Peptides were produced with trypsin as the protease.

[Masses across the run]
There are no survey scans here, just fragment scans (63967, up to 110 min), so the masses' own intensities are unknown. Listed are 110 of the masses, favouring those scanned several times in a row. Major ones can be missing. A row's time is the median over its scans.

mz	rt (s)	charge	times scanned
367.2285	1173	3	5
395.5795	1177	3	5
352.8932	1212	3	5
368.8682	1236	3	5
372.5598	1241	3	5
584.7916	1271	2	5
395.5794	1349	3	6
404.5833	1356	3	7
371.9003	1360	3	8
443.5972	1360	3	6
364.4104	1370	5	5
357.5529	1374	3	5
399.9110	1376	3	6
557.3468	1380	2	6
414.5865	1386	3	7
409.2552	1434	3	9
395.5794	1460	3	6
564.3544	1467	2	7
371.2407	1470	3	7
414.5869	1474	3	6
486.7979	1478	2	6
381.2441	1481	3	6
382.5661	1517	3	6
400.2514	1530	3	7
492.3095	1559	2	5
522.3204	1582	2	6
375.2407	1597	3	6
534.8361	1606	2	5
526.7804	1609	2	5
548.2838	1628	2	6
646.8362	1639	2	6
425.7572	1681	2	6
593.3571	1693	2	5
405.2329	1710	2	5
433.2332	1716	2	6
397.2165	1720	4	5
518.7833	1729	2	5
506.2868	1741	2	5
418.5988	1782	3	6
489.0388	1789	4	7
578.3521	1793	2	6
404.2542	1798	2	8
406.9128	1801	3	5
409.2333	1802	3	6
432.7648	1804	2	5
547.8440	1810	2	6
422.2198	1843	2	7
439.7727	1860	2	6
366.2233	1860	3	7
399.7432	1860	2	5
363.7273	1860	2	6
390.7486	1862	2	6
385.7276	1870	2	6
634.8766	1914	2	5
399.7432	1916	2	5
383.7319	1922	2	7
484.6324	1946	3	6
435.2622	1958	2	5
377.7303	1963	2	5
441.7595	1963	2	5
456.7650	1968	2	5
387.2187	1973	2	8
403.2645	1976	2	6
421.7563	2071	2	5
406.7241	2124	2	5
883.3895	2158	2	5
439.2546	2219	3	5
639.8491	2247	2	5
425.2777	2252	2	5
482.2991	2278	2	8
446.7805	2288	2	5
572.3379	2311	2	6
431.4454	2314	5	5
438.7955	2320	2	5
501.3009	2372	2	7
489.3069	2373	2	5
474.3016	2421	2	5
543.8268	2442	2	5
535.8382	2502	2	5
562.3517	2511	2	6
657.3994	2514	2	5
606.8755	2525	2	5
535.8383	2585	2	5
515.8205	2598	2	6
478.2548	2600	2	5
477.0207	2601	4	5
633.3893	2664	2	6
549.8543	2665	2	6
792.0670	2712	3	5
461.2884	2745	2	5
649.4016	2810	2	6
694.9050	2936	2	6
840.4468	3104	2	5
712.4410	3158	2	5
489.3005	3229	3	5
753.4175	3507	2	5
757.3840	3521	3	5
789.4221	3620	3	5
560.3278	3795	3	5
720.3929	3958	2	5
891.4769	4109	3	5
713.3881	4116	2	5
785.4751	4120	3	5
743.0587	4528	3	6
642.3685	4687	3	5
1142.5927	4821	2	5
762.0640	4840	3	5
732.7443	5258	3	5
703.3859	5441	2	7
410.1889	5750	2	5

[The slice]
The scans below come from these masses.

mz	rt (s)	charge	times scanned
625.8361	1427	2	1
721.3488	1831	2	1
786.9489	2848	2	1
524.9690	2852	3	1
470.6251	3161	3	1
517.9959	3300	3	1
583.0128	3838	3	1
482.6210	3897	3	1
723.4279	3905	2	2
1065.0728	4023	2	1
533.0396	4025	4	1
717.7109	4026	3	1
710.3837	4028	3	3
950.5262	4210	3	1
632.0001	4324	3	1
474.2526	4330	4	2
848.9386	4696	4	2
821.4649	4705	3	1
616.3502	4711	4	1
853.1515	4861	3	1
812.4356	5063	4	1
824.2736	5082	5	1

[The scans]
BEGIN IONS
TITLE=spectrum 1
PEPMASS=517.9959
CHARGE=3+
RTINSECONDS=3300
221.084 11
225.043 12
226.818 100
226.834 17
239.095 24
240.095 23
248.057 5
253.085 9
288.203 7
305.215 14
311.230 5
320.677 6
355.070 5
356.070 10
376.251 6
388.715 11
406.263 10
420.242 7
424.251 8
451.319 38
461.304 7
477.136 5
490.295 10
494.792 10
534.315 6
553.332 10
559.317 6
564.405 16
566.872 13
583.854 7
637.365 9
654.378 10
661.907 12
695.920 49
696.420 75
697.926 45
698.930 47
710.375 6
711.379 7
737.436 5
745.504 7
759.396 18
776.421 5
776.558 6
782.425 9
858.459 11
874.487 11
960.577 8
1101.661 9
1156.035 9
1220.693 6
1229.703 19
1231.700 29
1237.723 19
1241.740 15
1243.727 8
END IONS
Likeliest peptide: [TMTpro]-DRAEVLLK[TMTpro] (55%)
Labelled peaks:
- y1, 451.319
- y2, 564.405
- y4, 776.558
- y7 2+, 566.872
- b1, 420.242
- b4, 776.421
- b4 2+, 388.715
- b6 2+, 494.792
- b7, 1101.661
- b2-NH3, 559.317
- b4-NH3, 759.396
- b5-NH3, 858.459
- whole tag, 305.215

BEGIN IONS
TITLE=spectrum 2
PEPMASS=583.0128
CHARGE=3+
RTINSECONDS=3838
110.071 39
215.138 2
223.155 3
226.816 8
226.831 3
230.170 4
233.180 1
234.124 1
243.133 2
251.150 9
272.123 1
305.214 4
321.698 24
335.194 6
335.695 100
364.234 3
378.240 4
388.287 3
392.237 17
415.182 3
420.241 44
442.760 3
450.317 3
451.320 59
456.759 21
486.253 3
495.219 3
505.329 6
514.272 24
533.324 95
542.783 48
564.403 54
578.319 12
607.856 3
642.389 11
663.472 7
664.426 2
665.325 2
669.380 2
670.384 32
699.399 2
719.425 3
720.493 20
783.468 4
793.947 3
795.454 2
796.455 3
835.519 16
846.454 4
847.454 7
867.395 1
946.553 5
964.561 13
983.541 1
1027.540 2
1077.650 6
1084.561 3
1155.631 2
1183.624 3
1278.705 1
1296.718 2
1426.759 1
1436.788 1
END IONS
Likeliest peptide: [TMTpro]-DLHLEDGVIK[TMTpro] (99%)
Labelled peaks:
- y1, 451.320
- y2, 564.403
- y3, 663.472
- y4, 720.493
- y5, 835.519
- y6, 964.561
- y7, 1077.650
- y8 2+, 607.856
- b1, 420.241
- b2, 533.324
- b3, 670.384
- b3 2+, 335.695
- b4, 783.468
- b4 2+, 392.237
- b5 2+, 456.759
- b6, 1027.540
- b6 2+, 514.272
- b7, 1084.561
- b7 2+, 542.783
- b8, 1183.624
- b9, 1296.718
- y6-H2O, 946.553
- b9-H2O, 1278.705
- a2, 505.329
- a3, 642.389
- a8, 1155.631
- LE-CO internal, 215.138
- LH-CO internal, 223.155
- LE internal, 243.133
- LH internal, 251.150
- DGV internal, 272.123
- LHL internal, 364.234
- LEDG internal, 415.182
- HLED internal, 495.219
- H immonium, 110.071
- whole tag, 305.214

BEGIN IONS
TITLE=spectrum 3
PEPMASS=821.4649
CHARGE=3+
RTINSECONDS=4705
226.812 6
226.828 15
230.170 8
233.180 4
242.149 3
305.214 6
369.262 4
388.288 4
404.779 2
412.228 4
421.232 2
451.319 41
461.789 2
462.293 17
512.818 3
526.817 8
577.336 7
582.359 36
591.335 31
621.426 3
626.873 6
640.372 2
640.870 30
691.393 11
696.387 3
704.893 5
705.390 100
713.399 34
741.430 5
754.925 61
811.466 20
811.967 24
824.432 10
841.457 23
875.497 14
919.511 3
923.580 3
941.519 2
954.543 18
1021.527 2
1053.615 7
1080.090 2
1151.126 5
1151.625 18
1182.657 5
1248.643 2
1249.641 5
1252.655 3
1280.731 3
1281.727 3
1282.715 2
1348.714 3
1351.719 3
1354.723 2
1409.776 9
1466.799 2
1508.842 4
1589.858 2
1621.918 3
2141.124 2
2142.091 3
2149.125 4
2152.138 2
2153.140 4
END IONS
Likeliest peptide: [TMTpro]-K[TMTpro]ADEEVEVLQMMK[TMTpro] (99%)
Labelled peaks:
- y1, 451.319
- y2, 582.359
- y3, 713.399
- y4, 841.457
- y4 2+, 421.232
- y5, 954.543
- y6, 1053.615
- y7, 1182.657
- y8, 1281.727
- b1 2+, 369.262
- b2 2+, 404.779
- b3, 923.580
- b3 2+, 462.293
- b4 2+, 526.817
- b5 2+, 591.335
- b6, 1280.731
- b6 2+, 640.870
- b7, 1409.776
- b7 2+, 705.390
- b8, 1508.842
- b8 2+, 754.925
- b9, 1621.918
- b9 2+, 811.466
- b10 2+, 875.497
- y4-NH3, 824.432
- LQ internal, 242.149
- whole tag, 305.214
- b9 2+ isotope, 811.967

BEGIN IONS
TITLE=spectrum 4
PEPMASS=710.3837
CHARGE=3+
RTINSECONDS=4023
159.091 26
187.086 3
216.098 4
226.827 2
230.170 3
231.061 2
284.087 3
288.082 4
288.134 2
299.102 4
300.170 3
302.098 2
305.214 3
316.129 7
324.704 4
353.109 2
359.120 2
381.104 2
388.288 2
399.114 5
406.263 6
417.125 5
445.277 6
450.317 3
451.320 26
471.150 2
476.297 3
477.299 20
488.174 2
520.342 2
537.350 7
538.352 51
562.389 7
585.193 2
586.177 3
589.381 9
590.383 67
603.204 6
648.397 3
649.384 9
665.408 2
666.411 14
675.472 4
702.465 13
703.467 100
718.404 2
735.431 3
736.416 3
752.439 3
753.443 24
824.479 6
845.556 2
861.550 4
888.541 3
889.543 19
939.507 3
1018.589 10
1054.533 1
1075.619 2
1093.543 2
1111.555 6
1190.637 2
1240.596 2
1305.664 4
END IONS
Likeliest peptide: [TMTpro]-TAIIWEGDDASQSK[TMTpro] (99%)
Labelled peaks:
- y1, 451.320
- y2, 538.352
- y3, 666.411
- y4, 753.443
- y5, 824.479
- y6, 939.507
- y7, 1054.533
- y8, 1111.555
- y9, 1240.596
- b1, 406.263
- b2, 477.299
- b3, 590.383
- b4, 703.467
- b5, 889.543
- b6, 1018.589
- b7, 1075.619
- b8, 1190.637
- b9, 1305.664
- y2-H2O, 520.342
- y3-H2O, 648.397
- y3-NH3, 649.384
- y3-H2O 2+, 324.704
- y4-H2O, 735.431
- y4-NH3, 736.416
- y8-H2O, 1093.543
- a3, 562.389
- a4, 675.472
- a5, 861.550
- SQ internal, 216.098
- DD internal, 231.061
- EGD-H2O internal, 284.087
- GDD internal, 288.082
- WE-CO internal, 288.134
- IW internal, 300.170
- EGD internal, 302.098
- WE internal, 316.129
- GDDA internal, 359.120
- EGDD internal, 417.125
- WEGD internal, 488.174
- W immonium, 159.091
- whole tag, 305.214

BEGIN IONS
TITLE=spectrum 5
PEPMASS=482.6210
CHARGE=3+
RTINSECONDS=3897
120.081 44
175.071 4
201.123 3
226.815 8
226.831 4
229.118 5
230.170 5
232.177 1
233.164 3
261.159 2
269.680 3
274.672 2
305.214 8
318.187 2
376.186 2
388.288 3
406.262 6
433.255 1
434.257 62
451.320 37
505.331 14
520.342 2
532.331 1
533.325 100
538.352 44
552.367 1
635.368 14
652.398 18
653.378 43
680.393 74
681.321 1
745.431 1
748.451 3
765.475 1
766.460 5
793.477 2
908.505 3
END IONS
Likeliest peptide: [TMTpro]-EVFLDSK[TMTpro] (99%)
Labelled peaks:
- y1, 451.320
- y2, 538.352
- y2 2+, 269.680
- y3, 653.378
- y4, 766.460
- b1, 434.257
- b2, 533.325
- b3, 680.393
- b4, 793.477
- b5, 908.505
- y2-H2O, 520.342
- y3-H2O, 635.368
- y3-H2O 2+, 318.187
- y4-H2O, 748.451
- a1, 406.262
- a2, 505.331
- a3, 652.398
- LD-CO internal, 201.123
- LD internal, 229.118
- FL-CO internal, 233.164
- FL internal, 261.159
- FLD internal, 376.186
- F immonium, 120.081
- whole tag, 305.214

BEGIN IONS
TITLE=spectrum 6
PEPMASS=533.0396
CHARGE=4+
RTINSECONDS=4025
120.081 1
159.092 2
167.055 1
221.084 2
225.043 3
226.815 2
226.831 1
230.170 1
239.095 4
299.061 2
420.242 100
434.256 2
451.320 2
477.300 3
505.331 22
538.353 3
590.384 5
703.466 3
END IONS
Same neutral mass as scan 4, in a different charge state and at about the same time. Recurring here: that scan's b2, b3, b4, y1 and y2.
Likeliest peptide: [TMTpro]-TAIIWEGDDASQSK[TMTpro] (90%)
Labelled peaks:
- y1, 451.320
- y2, 538.353
- b2, 477.300
- b3, 590.384
- b4, 703.466
- W immonium, 159.092

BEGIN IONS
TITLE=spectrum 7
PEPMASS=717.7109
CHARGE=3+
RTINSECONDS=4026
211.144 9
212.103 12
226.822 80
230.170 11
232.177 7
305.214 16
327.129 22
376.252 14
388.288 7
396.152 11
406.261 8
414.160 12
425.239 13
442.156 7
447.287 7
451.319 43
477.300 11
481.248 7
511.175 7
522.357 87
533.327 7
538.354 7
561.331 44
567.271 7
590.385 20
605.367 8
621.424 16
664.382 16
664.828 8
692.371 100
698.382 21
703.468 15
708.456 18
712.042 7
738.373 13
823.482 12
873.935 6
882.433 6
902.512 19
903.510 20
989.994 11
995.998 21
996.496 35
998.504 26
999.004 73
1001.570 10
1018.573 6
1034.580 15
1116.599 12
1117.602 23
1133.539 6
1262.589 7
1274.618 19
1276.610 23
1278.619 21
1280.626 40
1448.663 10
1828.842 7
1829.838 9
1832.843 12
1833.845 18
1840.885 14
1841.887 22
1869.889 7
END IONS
Likeliest peptide: [TMTpro]-TAIIWEGDDASQSK[TMTpro] plus a sodium ion in place of a proton (+21.982 Da), site not determined (40%)
Labelled peaks:
- y1, 451.319
- y2, 538.354
- y6 2+, 481.248
- y8, 1133.539
- y8 2+, 567.271
- y9, 1262.589
- y10, 1448.663
- b1, 406.261
- b2, 477.300
- b3, 590.385
- b4, 703.468
- prec-NH3 3+, 712.042
- whole tag, 305.214

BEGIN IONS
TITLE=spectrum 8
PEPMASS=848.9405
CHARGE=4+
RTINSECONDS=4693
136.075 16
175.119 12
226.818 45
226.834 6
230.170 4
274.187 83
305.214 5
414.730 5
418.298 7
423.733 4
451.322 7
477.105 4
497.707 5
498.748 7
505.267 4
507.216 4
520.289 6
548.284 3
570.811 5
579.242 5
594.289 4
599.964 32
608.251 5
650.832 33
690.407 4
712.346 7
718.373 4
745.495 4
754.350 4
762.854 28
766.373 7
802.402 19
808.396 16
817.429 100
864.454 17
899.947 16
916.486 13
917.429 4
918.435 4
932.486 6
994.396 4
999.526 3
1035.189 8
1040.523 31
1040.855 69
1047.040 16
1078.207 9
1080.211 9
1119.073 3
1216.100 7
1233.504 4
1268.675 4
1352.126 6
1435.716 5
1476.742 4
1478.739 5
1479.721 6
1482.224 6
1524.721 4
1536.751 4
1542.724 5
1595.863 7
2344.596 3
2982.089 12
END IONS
Likeliest peptide: [TMTpro]-ISNASSYIQLVDPERDNRIDGLENDVR (90%)
Labelled peaks:
- y1, 175.119
- y2, 274.187
- y7, 802.402
- y8, 917.429
- y11 2+, 650.832
- y15 3+, 599.964
- b1, 418.298
- b4, 690.407
- b9, 1268.675
- b12, 1595.863
- b16 2+, 1047.040
- b20 3+, 864.454
- b25 3+, 1040.523
- y25-H2O 2+, 1435.716
- y26-NH3 2+, 1479.721
- Y immonium, 136.075
- whole tag, 305.214
- y8 isotope, 918.435
- b25 3+ isotope, 1040.855

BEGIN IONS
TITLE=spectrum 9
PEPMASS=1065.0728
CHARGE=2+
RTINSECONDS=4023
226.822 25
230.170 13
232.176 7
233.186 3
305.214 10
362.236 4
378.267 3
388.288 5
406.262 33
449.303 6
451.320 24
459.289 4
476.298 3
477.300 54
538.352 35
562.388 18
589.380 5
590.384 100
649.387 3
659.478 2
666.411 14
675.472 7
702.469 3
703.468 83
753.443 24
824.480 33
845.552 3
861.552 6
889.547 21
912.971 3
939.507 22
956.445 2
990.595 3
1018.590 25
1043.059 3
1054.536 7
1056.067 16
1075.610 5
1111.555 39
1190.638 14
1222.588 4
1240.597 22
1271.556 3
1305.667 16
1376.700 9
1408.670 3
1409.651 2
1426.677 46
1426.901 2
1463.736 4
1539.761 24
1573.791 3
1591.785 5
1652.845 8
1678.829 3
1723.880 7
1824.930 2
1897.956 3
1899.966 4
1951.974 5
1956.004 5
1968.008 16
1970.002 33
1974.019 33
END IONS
The same neutral mass as scan 6, in a different charge state and at about the same time. Shared peaks include scan 6's b2, b3, b4, y1 and y2.
Likeliest peptide: [TMTpro]-TAIIWEGDDASQSK[TMTpro] (99%)
Labelled peaks:
- y1, 451.320
- y2, 538.352
- y3, 666.411
- y4, 753.443
- y5, 824.480
- y6, 939.507
- y7, 1054.536
- y8, 1111.555
- y9, 1240.597
- y10, 1426.677
- y11, 1539.761
- y12, 1652.845
- y13, 1723.880
- b1, 406.262
- b2, 477.300
- b3, 590.384
- b4, 703.468
- b5, 889.547
- b6, 1018.590
- b7, 1075.610
- b8, 1190.638
- b9, 1305.667
- b10, 1376.700
- b11, 1463.736
- b12, 1591.785
- b13, 1678.829
- y3-NH3, 649.387
- y9-H2O, 1222.588
- y10-H2O, 1408.670
- y10-NH3, 1409.651
- b2-H2O, 459.289
- b12-H2O, 1573.791
- a1, 378.267
- a2, 449.303
- a3, 562.388
- a4, 675.472
- a5, 861.552
- a6, 990.595
- prec-H2O 2+, 1056.067
- whole tag, 305.214

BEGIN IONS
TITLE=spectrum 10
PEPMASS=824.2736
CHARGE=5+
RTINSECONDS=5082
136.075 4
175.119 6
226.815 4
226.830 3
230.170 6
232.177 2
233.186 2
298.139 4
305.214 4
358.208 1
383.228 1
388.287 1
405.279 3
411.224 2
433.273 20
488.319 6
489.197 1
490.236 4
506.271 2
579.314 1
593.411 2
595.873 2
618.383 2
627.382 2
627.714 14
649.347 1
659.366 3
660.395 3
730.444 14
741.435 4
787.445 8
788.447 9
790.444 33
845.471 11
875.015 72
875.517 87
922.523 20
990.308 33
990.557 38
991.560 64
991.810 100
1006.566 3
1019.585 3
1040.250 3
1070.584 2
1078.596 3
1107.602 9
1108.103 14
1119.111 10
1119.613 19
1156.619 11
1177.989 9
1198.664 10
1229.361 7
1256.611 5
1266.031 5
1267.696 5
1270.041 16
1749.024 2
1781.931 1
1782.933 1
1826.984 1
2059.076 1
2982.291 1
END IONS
Likeliest peptide: [TMTpro]-QPEVK[TMTpro]EEK[TMTpro]PEFDPILLRPVDDLELTVR (90%)
Labelled peaks:
- y1, 175.119
- y4, 488.319
- y6, 730.444
- y7, 845.471
- y10, 1156.619
- y15, 1749.024
- y15 2+, 875.015
- y18 2+, 1070.584
- y19 2+, 1119.111
- b1, 433.273
- b3, 659.366
- b5 2+, 595.873
- b6 2+, 660.395
- b8 3+, 627.714
- b12 3+, 790.444
- y3-NH3, 358.208
- a1, 405.279
- PEFD internal, 489.197
- PILLR internal, 593.411
- EEK[TMTpro]P internal, 788.447
- whole tag, 305.214
- y15 2+ isotope, 875.517
- y19 2+ isotope, 1119.613

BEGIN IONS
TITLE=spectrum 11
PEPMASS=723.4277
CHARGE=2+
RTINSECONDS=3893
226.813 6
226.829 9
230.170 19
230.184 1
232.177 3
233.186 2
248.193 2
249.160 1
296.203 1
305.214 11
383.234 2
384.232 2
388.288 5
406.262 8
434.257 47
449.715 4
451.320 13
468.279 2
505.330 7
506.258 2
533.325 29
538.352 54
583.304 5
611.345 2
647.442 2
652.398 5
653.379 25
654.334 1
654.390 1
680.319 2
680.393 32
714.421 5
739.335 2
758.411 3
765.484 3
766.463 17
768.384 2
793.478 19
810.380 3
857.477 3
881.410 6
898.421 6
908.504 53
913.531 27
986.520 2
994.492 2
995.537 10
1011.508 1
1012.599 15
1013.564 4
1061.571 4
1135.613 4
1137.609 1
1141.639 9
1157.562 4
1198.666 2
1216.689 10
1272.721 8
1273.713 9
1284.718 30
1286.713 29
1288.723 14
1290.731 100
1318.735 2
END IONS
The same neutral mass as scan 5, in a different charge state and at about the same time. Recurring here: that scan's b2, b3, b4, b5, y1, y2, y3 and y4.
Likeliest peptide: [TMTpro]-EVFLDSK[TMTpro] (99%)
Labelled peaks:
- y1, 451.320
- y2, 538.352
- y3, 653.379
- y4, 766.463
- y5, 913.531
- y6, 1012.599
- b1, 434.257
- b2, 533.325
- b3, 680.393
- b4, 793.478
- b5, 908.504
- b6, 995.537
- a1, 406.262
- a2, 505.330
- a3, 652.398
- a4, 765.484
- prec-H2O 2+, 714.421
- whole tag, 305.214

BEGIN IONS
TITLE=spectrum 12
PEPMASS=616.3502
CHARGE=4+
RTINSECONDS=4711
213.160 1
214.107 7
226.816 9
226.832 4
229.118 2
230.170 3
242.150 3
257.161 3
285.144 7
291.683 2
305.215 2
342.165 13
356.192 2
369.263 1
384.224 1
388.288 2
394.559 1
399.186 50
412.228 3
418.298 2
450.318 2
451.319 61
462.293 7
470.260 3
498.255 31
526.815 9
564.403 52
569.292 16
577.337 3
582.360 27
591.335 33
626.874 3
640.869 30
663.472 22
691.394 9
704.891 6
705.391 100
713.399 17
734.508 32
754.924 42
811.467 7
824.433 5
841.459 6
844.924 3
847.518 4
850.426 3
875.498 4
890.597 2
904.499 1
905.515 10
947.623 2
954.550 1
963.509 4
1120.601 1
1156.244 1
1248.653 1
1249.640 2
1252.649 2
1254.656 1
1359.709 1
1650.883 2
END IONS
The same neutral mass as scan 3, in a different charge state and at about the same time. Shared peaks include that scan's b8 2+, b9 2+, b10 2+, y1, y2, y3, y4 and y5.
Likeliest peptide: [TMTpro]-K[TMTpro]ADEEVEVLQMMK[TMTpro] (99%)
Labelled peaks:
- y1, 451.319
- y2, 582.360
- y2 2+, 291.683
- y3, 713.399
- y4, 841.459
- y5, 954.550
- b1 2+, 369.263
- b3 2+, 462.293
- b4 2+, 526.815
- b5 2+, 591.335
- b6 2+, 640.869
- b7 2+, 705.391
- b8 2+, 754.924
- b9 2+, 811.467
- b10 2+, 875.498
- y4-NH3, 824.433
- VL internal, 213.160
- EV internal, 229.118
- LQ internal, 242.150
- EVLQ internal, 470.260
- whole tag, 305.215

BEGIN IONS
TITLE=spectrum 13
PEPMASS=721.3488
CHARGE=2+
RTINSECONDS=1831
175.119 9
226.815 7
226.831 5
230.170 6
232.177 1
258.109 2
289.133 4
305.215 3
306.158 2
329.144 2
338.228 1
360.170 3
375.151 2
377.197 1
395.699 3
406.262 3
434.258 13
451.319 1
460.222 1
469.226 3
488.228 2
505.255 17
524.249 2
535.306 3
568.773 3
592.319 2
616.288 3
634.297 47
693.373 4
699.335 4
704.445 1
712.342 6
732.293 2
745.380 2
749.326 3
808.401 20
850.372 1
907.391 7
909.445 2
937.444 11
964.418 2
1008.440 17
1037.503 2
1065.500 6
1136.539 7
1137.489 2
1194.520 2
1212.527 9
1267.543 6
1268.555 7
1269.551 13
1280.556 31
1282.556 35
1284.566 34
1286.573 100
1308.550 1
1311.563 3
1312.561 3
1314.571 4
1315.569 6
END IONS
Likeliest peptide: [TMTpro]-ETGTDEQAMR (99%)
Labelled peaks:
- y1, 175.119
- y2, 306.158
- y3, 377.197
- y4, 505.255
- y5, 634.297
- y6, 749.326
- y7, 850.372
- y8, 907.391
- y9, 1008.440
- b1, 434.258
- b2, 535.306
- b4, 693.373
- b5, 808.401
- b6, 937.444
- b7, 1065.500
- b8, 1136.539
- y2-NH3, 289.133
- y3-NH3, 360.170
- y4-NH3, 488.228
- y5-H2O, 616.288
- y6-NH3, 732.293
- a1, 406.262
- a6, 909.445
- a7, 1037.503
- prec-H2O 2+, 712.342
- EQA internal, 329.144
- TGTD internal, 375.151
- whole tag, 305.215

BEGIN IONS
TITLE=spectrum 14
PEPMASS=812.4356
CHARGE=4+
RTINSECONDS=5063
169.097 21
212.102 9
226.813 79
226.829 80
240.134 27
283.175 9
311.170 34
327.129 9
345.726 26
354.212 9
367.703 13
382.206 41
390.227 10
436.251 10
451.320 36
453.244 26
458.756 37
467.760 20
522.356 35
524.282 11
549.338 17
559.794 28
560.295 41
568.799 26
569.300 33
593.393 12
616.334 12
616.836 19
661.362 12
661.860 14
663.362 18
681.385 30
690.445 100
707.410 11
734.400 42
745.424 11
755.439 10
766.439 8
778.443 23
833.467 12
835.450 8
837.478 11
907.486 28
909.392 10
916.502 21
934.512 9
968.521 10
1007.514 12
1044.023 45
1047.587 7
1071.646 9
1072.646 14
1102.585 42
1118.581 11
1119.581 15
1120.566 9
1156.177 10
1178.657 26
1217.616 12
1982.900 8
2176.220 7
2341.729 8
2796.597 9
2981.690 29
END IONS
Likeliest peptide: [TMTpro]-DSVGAVTLIPEDETVTHPIMAWEK[TMTpro] (90%)
Labelled peaks:
- y1, 451.320
- y3, 766.439
- y4, 837.478
- y5, 968.521
- y7, 1178.657
- y15 2+, 1044.023
- b4, 663.362
- b5, 734.400
- b6, 833.467
- b7, 934.512
- b7-H2O, 916.502
Probably co-isolated: [TMTpro]-MITGAEQTIAVVNAQEEEVAAAPAAAAAPAAAAPAAK[TMTpro] (5+, m/z 811.64): y2 522.356, b2 549.338, y3 593.393, y4 690.445, b4 707.410, b5 778.443, b6 907.486, y9 1071.646

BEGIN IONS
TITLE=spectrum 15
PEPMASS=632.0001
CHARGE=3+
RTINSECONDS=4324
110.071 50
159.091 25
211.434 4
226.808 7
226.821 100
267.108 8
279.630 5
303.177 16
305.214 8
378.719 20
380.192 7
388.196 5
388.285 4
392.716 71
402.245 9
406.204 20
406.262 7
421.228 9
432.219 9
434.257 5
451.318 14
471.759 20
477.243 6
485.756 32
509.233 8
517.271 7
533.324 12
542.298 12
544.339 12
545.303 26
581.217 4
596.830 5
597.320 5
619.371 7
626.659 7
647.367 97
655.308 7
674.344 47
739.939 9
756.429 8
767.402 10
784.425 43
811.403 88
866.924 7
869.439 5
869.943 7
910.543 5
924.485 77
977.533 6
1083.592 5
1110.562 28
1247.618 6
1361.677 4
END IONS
Likeliest peptide: [TMTpro]-EVNHWLHELEAGR (99%)
Labelled peaks:
- y3, 303.177
- y4, 432.219
- y5, 545.303
- y6, 674.344
- y7, 811.403
- y7 2+, 406.204
- y8, 924.485
- y9, 1110.562
- y10, 1247.618
- y11, 1361.677
- b1, 434.257
- b2, 533.324
- b3, 647.367
- b4, 784.425
- b4 2+, 392.716
- b5 2+, 485.756
- b6, 1083.592
- b6 2+, 542.298
- b4-NH3, 767.402
- b5-NH3 2+, 477.243
- a1, 406.262
- a3, 619.371
- a4, 756.429
- HE internal, 267.108
- LHE internal, 380.192
- HELE internal, 509.233
- H immonium, 110.071
- W immonium, 159.091
- whole tag, 305.214

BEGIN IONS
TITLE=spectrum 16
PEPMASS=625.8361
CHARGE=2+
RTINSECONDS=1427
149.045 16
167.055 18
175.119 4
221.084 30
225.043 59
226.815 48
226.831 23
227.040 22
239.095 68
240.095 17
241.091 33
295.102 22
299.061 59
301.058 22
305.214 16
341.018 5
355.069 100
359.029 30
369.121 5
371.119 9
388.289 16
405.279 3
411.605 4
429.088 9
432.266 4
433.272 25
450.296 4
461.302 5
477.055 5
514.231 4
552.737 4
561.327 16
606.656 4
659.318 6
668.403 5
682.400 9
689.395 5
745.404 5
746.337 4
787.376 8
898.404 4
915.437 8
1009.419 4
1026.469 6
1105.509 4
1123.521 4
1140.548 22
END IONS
Likeliest peptide: no peptide assigned
Several fragments fit a peptide of similar m/z: [TMTpro]-QQQNQK[TMTpro]PQQQQNQNR (4+, m/z 626.59): y1 175.119, y5 659.318, b3 689.395, y6 787.376, y7 915.437, y9 1140.548

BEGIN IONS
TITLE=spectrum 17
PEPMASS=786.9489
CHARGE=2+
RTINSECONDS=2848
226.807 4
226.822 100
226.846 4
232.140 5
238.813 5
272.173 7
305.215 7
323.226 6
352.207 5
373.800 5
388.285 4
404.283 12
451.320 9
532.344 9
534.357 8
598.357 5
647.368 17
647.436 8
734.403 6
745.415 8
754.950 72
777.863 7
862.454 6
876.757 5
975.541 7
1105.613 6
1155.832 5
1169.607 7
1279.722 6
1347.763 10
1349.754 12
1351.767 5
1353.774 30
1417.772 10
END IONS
Likeliest peptide: [TMTpro]-VQDSQLM[Oxidation]K[TMTpro] (99%)
Labelled peaks:
- y1, 451.320
- y2, 598.357
- y7, 1169.607
- b1, 404.283
- b2, 532.344
- b3, 647.368
- b4, 734.403
- b5, 862.454
- b6, 975.541
- y2-CH4SO, 534.357
- y7-CH4SO, 1105.613
- prec-CH4SO 2+, 754.950
- whole tag, 305.215

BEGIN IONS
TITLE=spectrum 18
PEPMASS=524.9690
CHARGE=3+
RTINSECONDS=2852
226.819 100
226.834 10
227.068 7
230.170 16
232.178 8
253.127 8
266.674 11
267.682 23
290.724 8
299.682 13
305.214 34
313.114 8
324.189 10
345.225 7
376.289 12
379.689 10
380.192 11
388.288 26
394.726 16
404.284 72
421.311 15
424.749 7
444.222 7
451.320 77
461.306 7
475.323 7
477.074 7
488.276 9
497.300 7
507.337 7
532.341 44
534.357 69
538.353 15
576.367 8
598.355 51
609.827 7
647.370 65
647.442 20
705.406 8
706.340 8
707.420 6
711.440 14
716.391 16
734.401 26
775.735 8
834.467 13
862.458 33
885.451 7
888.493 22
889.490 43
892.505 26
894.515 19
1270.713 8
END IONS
Same neutral mass as scan 17, in a different charge state and at about the same time. Recurring here: that scan's b1, b2, b3, b4, b5, y1 and y2.
Likeliest peptide: [TMTpro]-VQDSQLM[Oxidation]K[TMTpro] (99%)
Labelled peaks:
- y1, 451.320
- y2, 598.355
- y2 2+, 299.682
- y3, 711.440
- b1, 404.284
- b2, 532.341
- b3, 647.370
- b4, 734.401
- b5, 862.458
- y2-CH4SO, 534.357
- y2-CH4SO 2+, 267.682
- y3-CH4SO, 647.442
- b4-H2O, 716.391
- a1, 376.289
- a5, 834.467
- whole tag, 305.214

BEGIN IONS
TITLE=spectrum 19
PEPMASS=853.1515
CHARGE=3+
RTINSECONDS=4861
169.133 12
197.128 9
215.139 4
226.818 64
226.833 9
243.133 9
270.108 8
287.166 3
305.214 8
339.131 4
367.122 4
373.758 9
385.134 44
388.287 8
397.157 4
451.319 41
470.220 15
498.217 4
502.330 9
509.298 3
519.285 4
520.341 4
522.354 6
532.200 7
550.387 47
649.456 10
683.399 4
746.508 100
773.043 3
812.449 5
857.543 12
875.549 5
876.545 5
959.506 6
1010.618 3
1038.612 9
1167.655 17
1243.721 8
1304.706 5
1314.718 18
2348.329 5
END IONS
Likeliest peptide: ELLSK[TMTpro]YEFPGDDIPVVK[TMTpro] (99%)
Labelled peaks:
- y1, 451.319
- y2, 550.387
- y3, 649.456
- y4, 746.508
- y4 2+, 373.758
- y9, 1243.721
- b2, 243.133
- b5, 875.549
- b6, 1038.612
- b7, 1167.655
- b8, 1314.718
- b5-H2O, 857.543
- a2, 215.139
- a6, 1010.618
- PV-CO internal, 169.133
- PV internal, 197.128
- PGD internal, 270.108
- PGDD internal, 385.134
- PGDDI internal, 498.217
- SK[TMTpro]-H2O internal, 502.330
- SK[TMTpro] internal, 520.341
- SK[TMTpro]Y internal, 683.399
- SK[TMTpro]YE internal, 812.449
- whole tag, 305.214

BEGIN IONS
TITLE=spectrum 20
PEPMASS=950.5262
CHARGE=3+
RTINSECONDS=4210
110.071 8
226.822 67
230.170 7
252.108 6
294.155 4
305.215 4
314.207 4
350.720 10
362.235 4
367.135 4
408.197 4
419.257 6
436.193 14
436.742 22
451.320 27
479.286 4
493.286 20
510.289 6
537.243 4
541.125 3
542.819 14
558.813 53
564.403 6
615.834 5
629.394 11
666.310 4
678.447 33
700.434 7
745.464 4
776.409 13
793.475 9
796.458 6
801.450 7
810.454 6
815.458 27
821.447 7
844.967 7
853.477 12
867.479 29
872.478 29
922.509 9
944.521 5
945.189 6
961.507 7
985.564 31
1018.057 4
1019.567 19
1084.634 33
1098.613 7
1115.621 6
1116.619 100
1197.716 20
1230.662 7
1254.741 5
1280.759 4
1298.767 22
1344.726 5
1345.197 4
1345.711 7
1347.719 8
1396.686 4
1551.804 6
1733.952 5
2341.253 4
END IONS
Likeliest peptide: [TMTpro]-GGPLADGIVITPSHNPPEDGGIK[TMTpro] (99%)
Labelled peaks:
- y1, 451.320
- y2, 564.403
- y4, 678.447
- y5, 793.475
- y6, 922.509
- y7, 1019.567
- y7 2+, 510.289
- y8, 1116.619
- y8 2+, 558.813
- y9, 1230.662
- y9 2+, 615.834
- y12, 1551.804
- y12 2+, 776.409
- y17 2+, 1018.057
- b1, 362.235
- b2, 419.257
- b4, 629.394
- b5, 700.434
- b6, 815.458
- b7, 872.478
- b8, 985.564
- b9, 1084.634
- b10, 1197.716
- b11, 1298.767
- b14 2+, 810.454
- b15, 1733.952
- b15 2+, 867.479
- y8-H2O, 1098.613
- b11-H2O, 1280.759
- b14-H2O 2+, 801.450
- prec-H2O 3+, 944.521
- HN internal, 252.108
- VIT internal, 314.207
- PSHN internal, 436.193
- H immonium, 110.071
- whole tag, 305.215

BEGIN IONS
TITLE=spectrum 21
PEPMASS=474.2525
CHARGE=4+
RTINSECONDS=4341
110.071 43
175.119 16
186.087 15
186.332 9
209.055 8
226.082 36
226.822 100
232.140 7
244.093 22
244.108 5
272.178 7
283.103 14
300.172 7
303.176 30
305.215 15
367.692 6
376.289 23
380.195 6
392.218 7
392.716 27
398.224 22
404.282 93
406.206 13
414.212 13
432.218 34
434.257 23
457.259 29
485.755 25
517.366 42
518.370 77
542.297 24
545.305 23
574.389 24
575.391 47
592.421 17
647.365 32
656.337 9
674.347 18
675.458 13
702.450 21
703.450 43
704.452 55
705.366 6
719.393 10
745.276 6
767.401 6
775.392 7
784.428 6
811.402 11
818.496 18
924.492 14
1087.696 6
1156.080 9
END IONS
Same neutral mass as scan 15, at another charge and at about the same time. Recurring here: that scan's b6 2+, y3, y4, y5, y6, y7, y7 2+ and y8.
Likeliest peptide: [TMTpro]-EVNHWLHELEAGR (99%)
Labelled peaks:
- y1, 175.119
- y2, 232.140
- y3, 303.176
- y4, 432.218
- y5, 545.305
- y6, 674.347
- y7, 811.402
- y7 2+, 406.206
- y8, 924.492
- b1, 434.257
- b3, 647.365
- b4, 784.428
- b4 2+, 392.716
- b5 2+, 485.755
- b6 2+, 542.297
- y4-H2O, 414.212
- y6-H2O, 656.337
- b4-NH3, 767.401
- LHE internal, 380.195
- H immonium, 110.071
- whole tag, 305.215

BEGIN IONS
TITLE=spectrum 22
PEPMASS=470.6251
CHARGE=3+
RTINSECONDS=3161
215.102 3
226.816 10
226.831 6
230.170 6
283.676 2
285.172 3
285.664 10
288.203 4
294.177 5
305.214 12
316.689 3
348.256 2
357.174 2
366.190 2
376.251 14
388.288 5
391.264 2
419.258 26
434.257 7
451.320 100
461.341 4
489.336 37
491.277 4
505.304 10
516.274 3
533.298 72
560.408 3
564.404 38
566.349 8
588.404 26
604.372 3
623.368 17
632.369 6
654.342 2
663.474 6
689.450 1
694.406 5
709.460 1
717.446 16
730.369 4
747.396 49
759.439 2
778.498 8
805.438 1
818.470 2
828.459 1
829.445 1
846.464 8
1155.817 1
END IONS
Likeliest peptide: [TMTpro]-NNVDVIK[TMTpro] (99%)
Labelled peaks:
- y1, 451.320
- y2, 564.404
- y3, 663.474
- y4, 778.498
- b1, 419.258
- b2, 533.298
- b3, 632.369
- b4, 747.396
- b5, 846.464
- b2-NH3, 516.274
- b4-NH3, 730.369
- b5-H2O, 828.459
- b5-NH3, 829.445
- a1, 391.264
- a2, 505.304
- a3, 604.372
- a5, 818.470
- VD internal, 215.102
- whole tag, 305.214

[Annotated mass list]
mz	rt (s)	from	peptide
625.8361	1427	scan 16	unknown
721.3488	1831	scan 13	[TMTpro]-ETGTDEQAMR
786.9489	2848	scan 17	[TMTpro]-VQDSQLM[Oxidation]K[TMTpro]
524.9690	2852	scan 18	[TMTpro]-VQDSQLM[Oxidation]K[TMTpro]
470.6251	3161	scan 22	[TMTpro]-NNVDVIK[TMTpro]
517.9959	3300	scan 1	[TMTpro]-DRAEVLLK[TMTpro] (uncertain)
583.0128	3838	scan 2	[TMTpro]-DLHLEDGVIK[TMTpro]
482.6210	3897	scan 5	[TMTpro]-EVFLDSK[TMTpro]
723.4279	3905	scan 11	[TMTpro]-EVFLDSK[TMTpro]
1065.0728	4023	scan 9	[TMTpro]-TAIIWEGDDASQSK[TMTpro]
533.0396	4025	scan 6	[TMTpro]-TAIIWEGDDASQSK[TMTpro]
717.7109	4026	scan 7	[TMTpro]-TAIIWEGDDASQSK[TMTpro] with a sodium ion in place of a proton (+21.982 Da); the site is not settled (only a guess)
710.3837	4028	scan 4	[TMTpro]-TAIIWEGDDASQSK[TMTpro]
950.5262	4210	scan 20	[TMTpro]-GGPLADGIVITPSHNPPEDGGIK[TMTpro]
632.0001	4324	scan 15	[TMTpro]-EVNHWLHELEAGR
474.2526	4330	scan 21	[TMTpro]-EVNHWLHELEAGR
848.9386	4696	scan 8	[TMTpro]-ISNASSYIQLVDPERDNRIDGLENDVR
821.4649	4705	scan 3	[TMTpro]-K[TMTpro]ADEEVEVLQMMK[TMTpro]
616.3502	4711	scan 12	[TMTpro]-K[TMTpro]ADEEVEVLQMMK[TMTpro]
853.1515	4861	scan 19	ELLSK[TMTpro]YEFPGDDIPVVK[TMTpro]
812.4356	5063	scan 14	[TMTpro]-DSVGAVTLIPEDETVTHPIMAWEK[TMTpro]
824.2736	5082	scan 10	[TMTpro]-QPEVK[TMTpro]EEK[TMTpro]PEFDPILLRPVDDLELTVR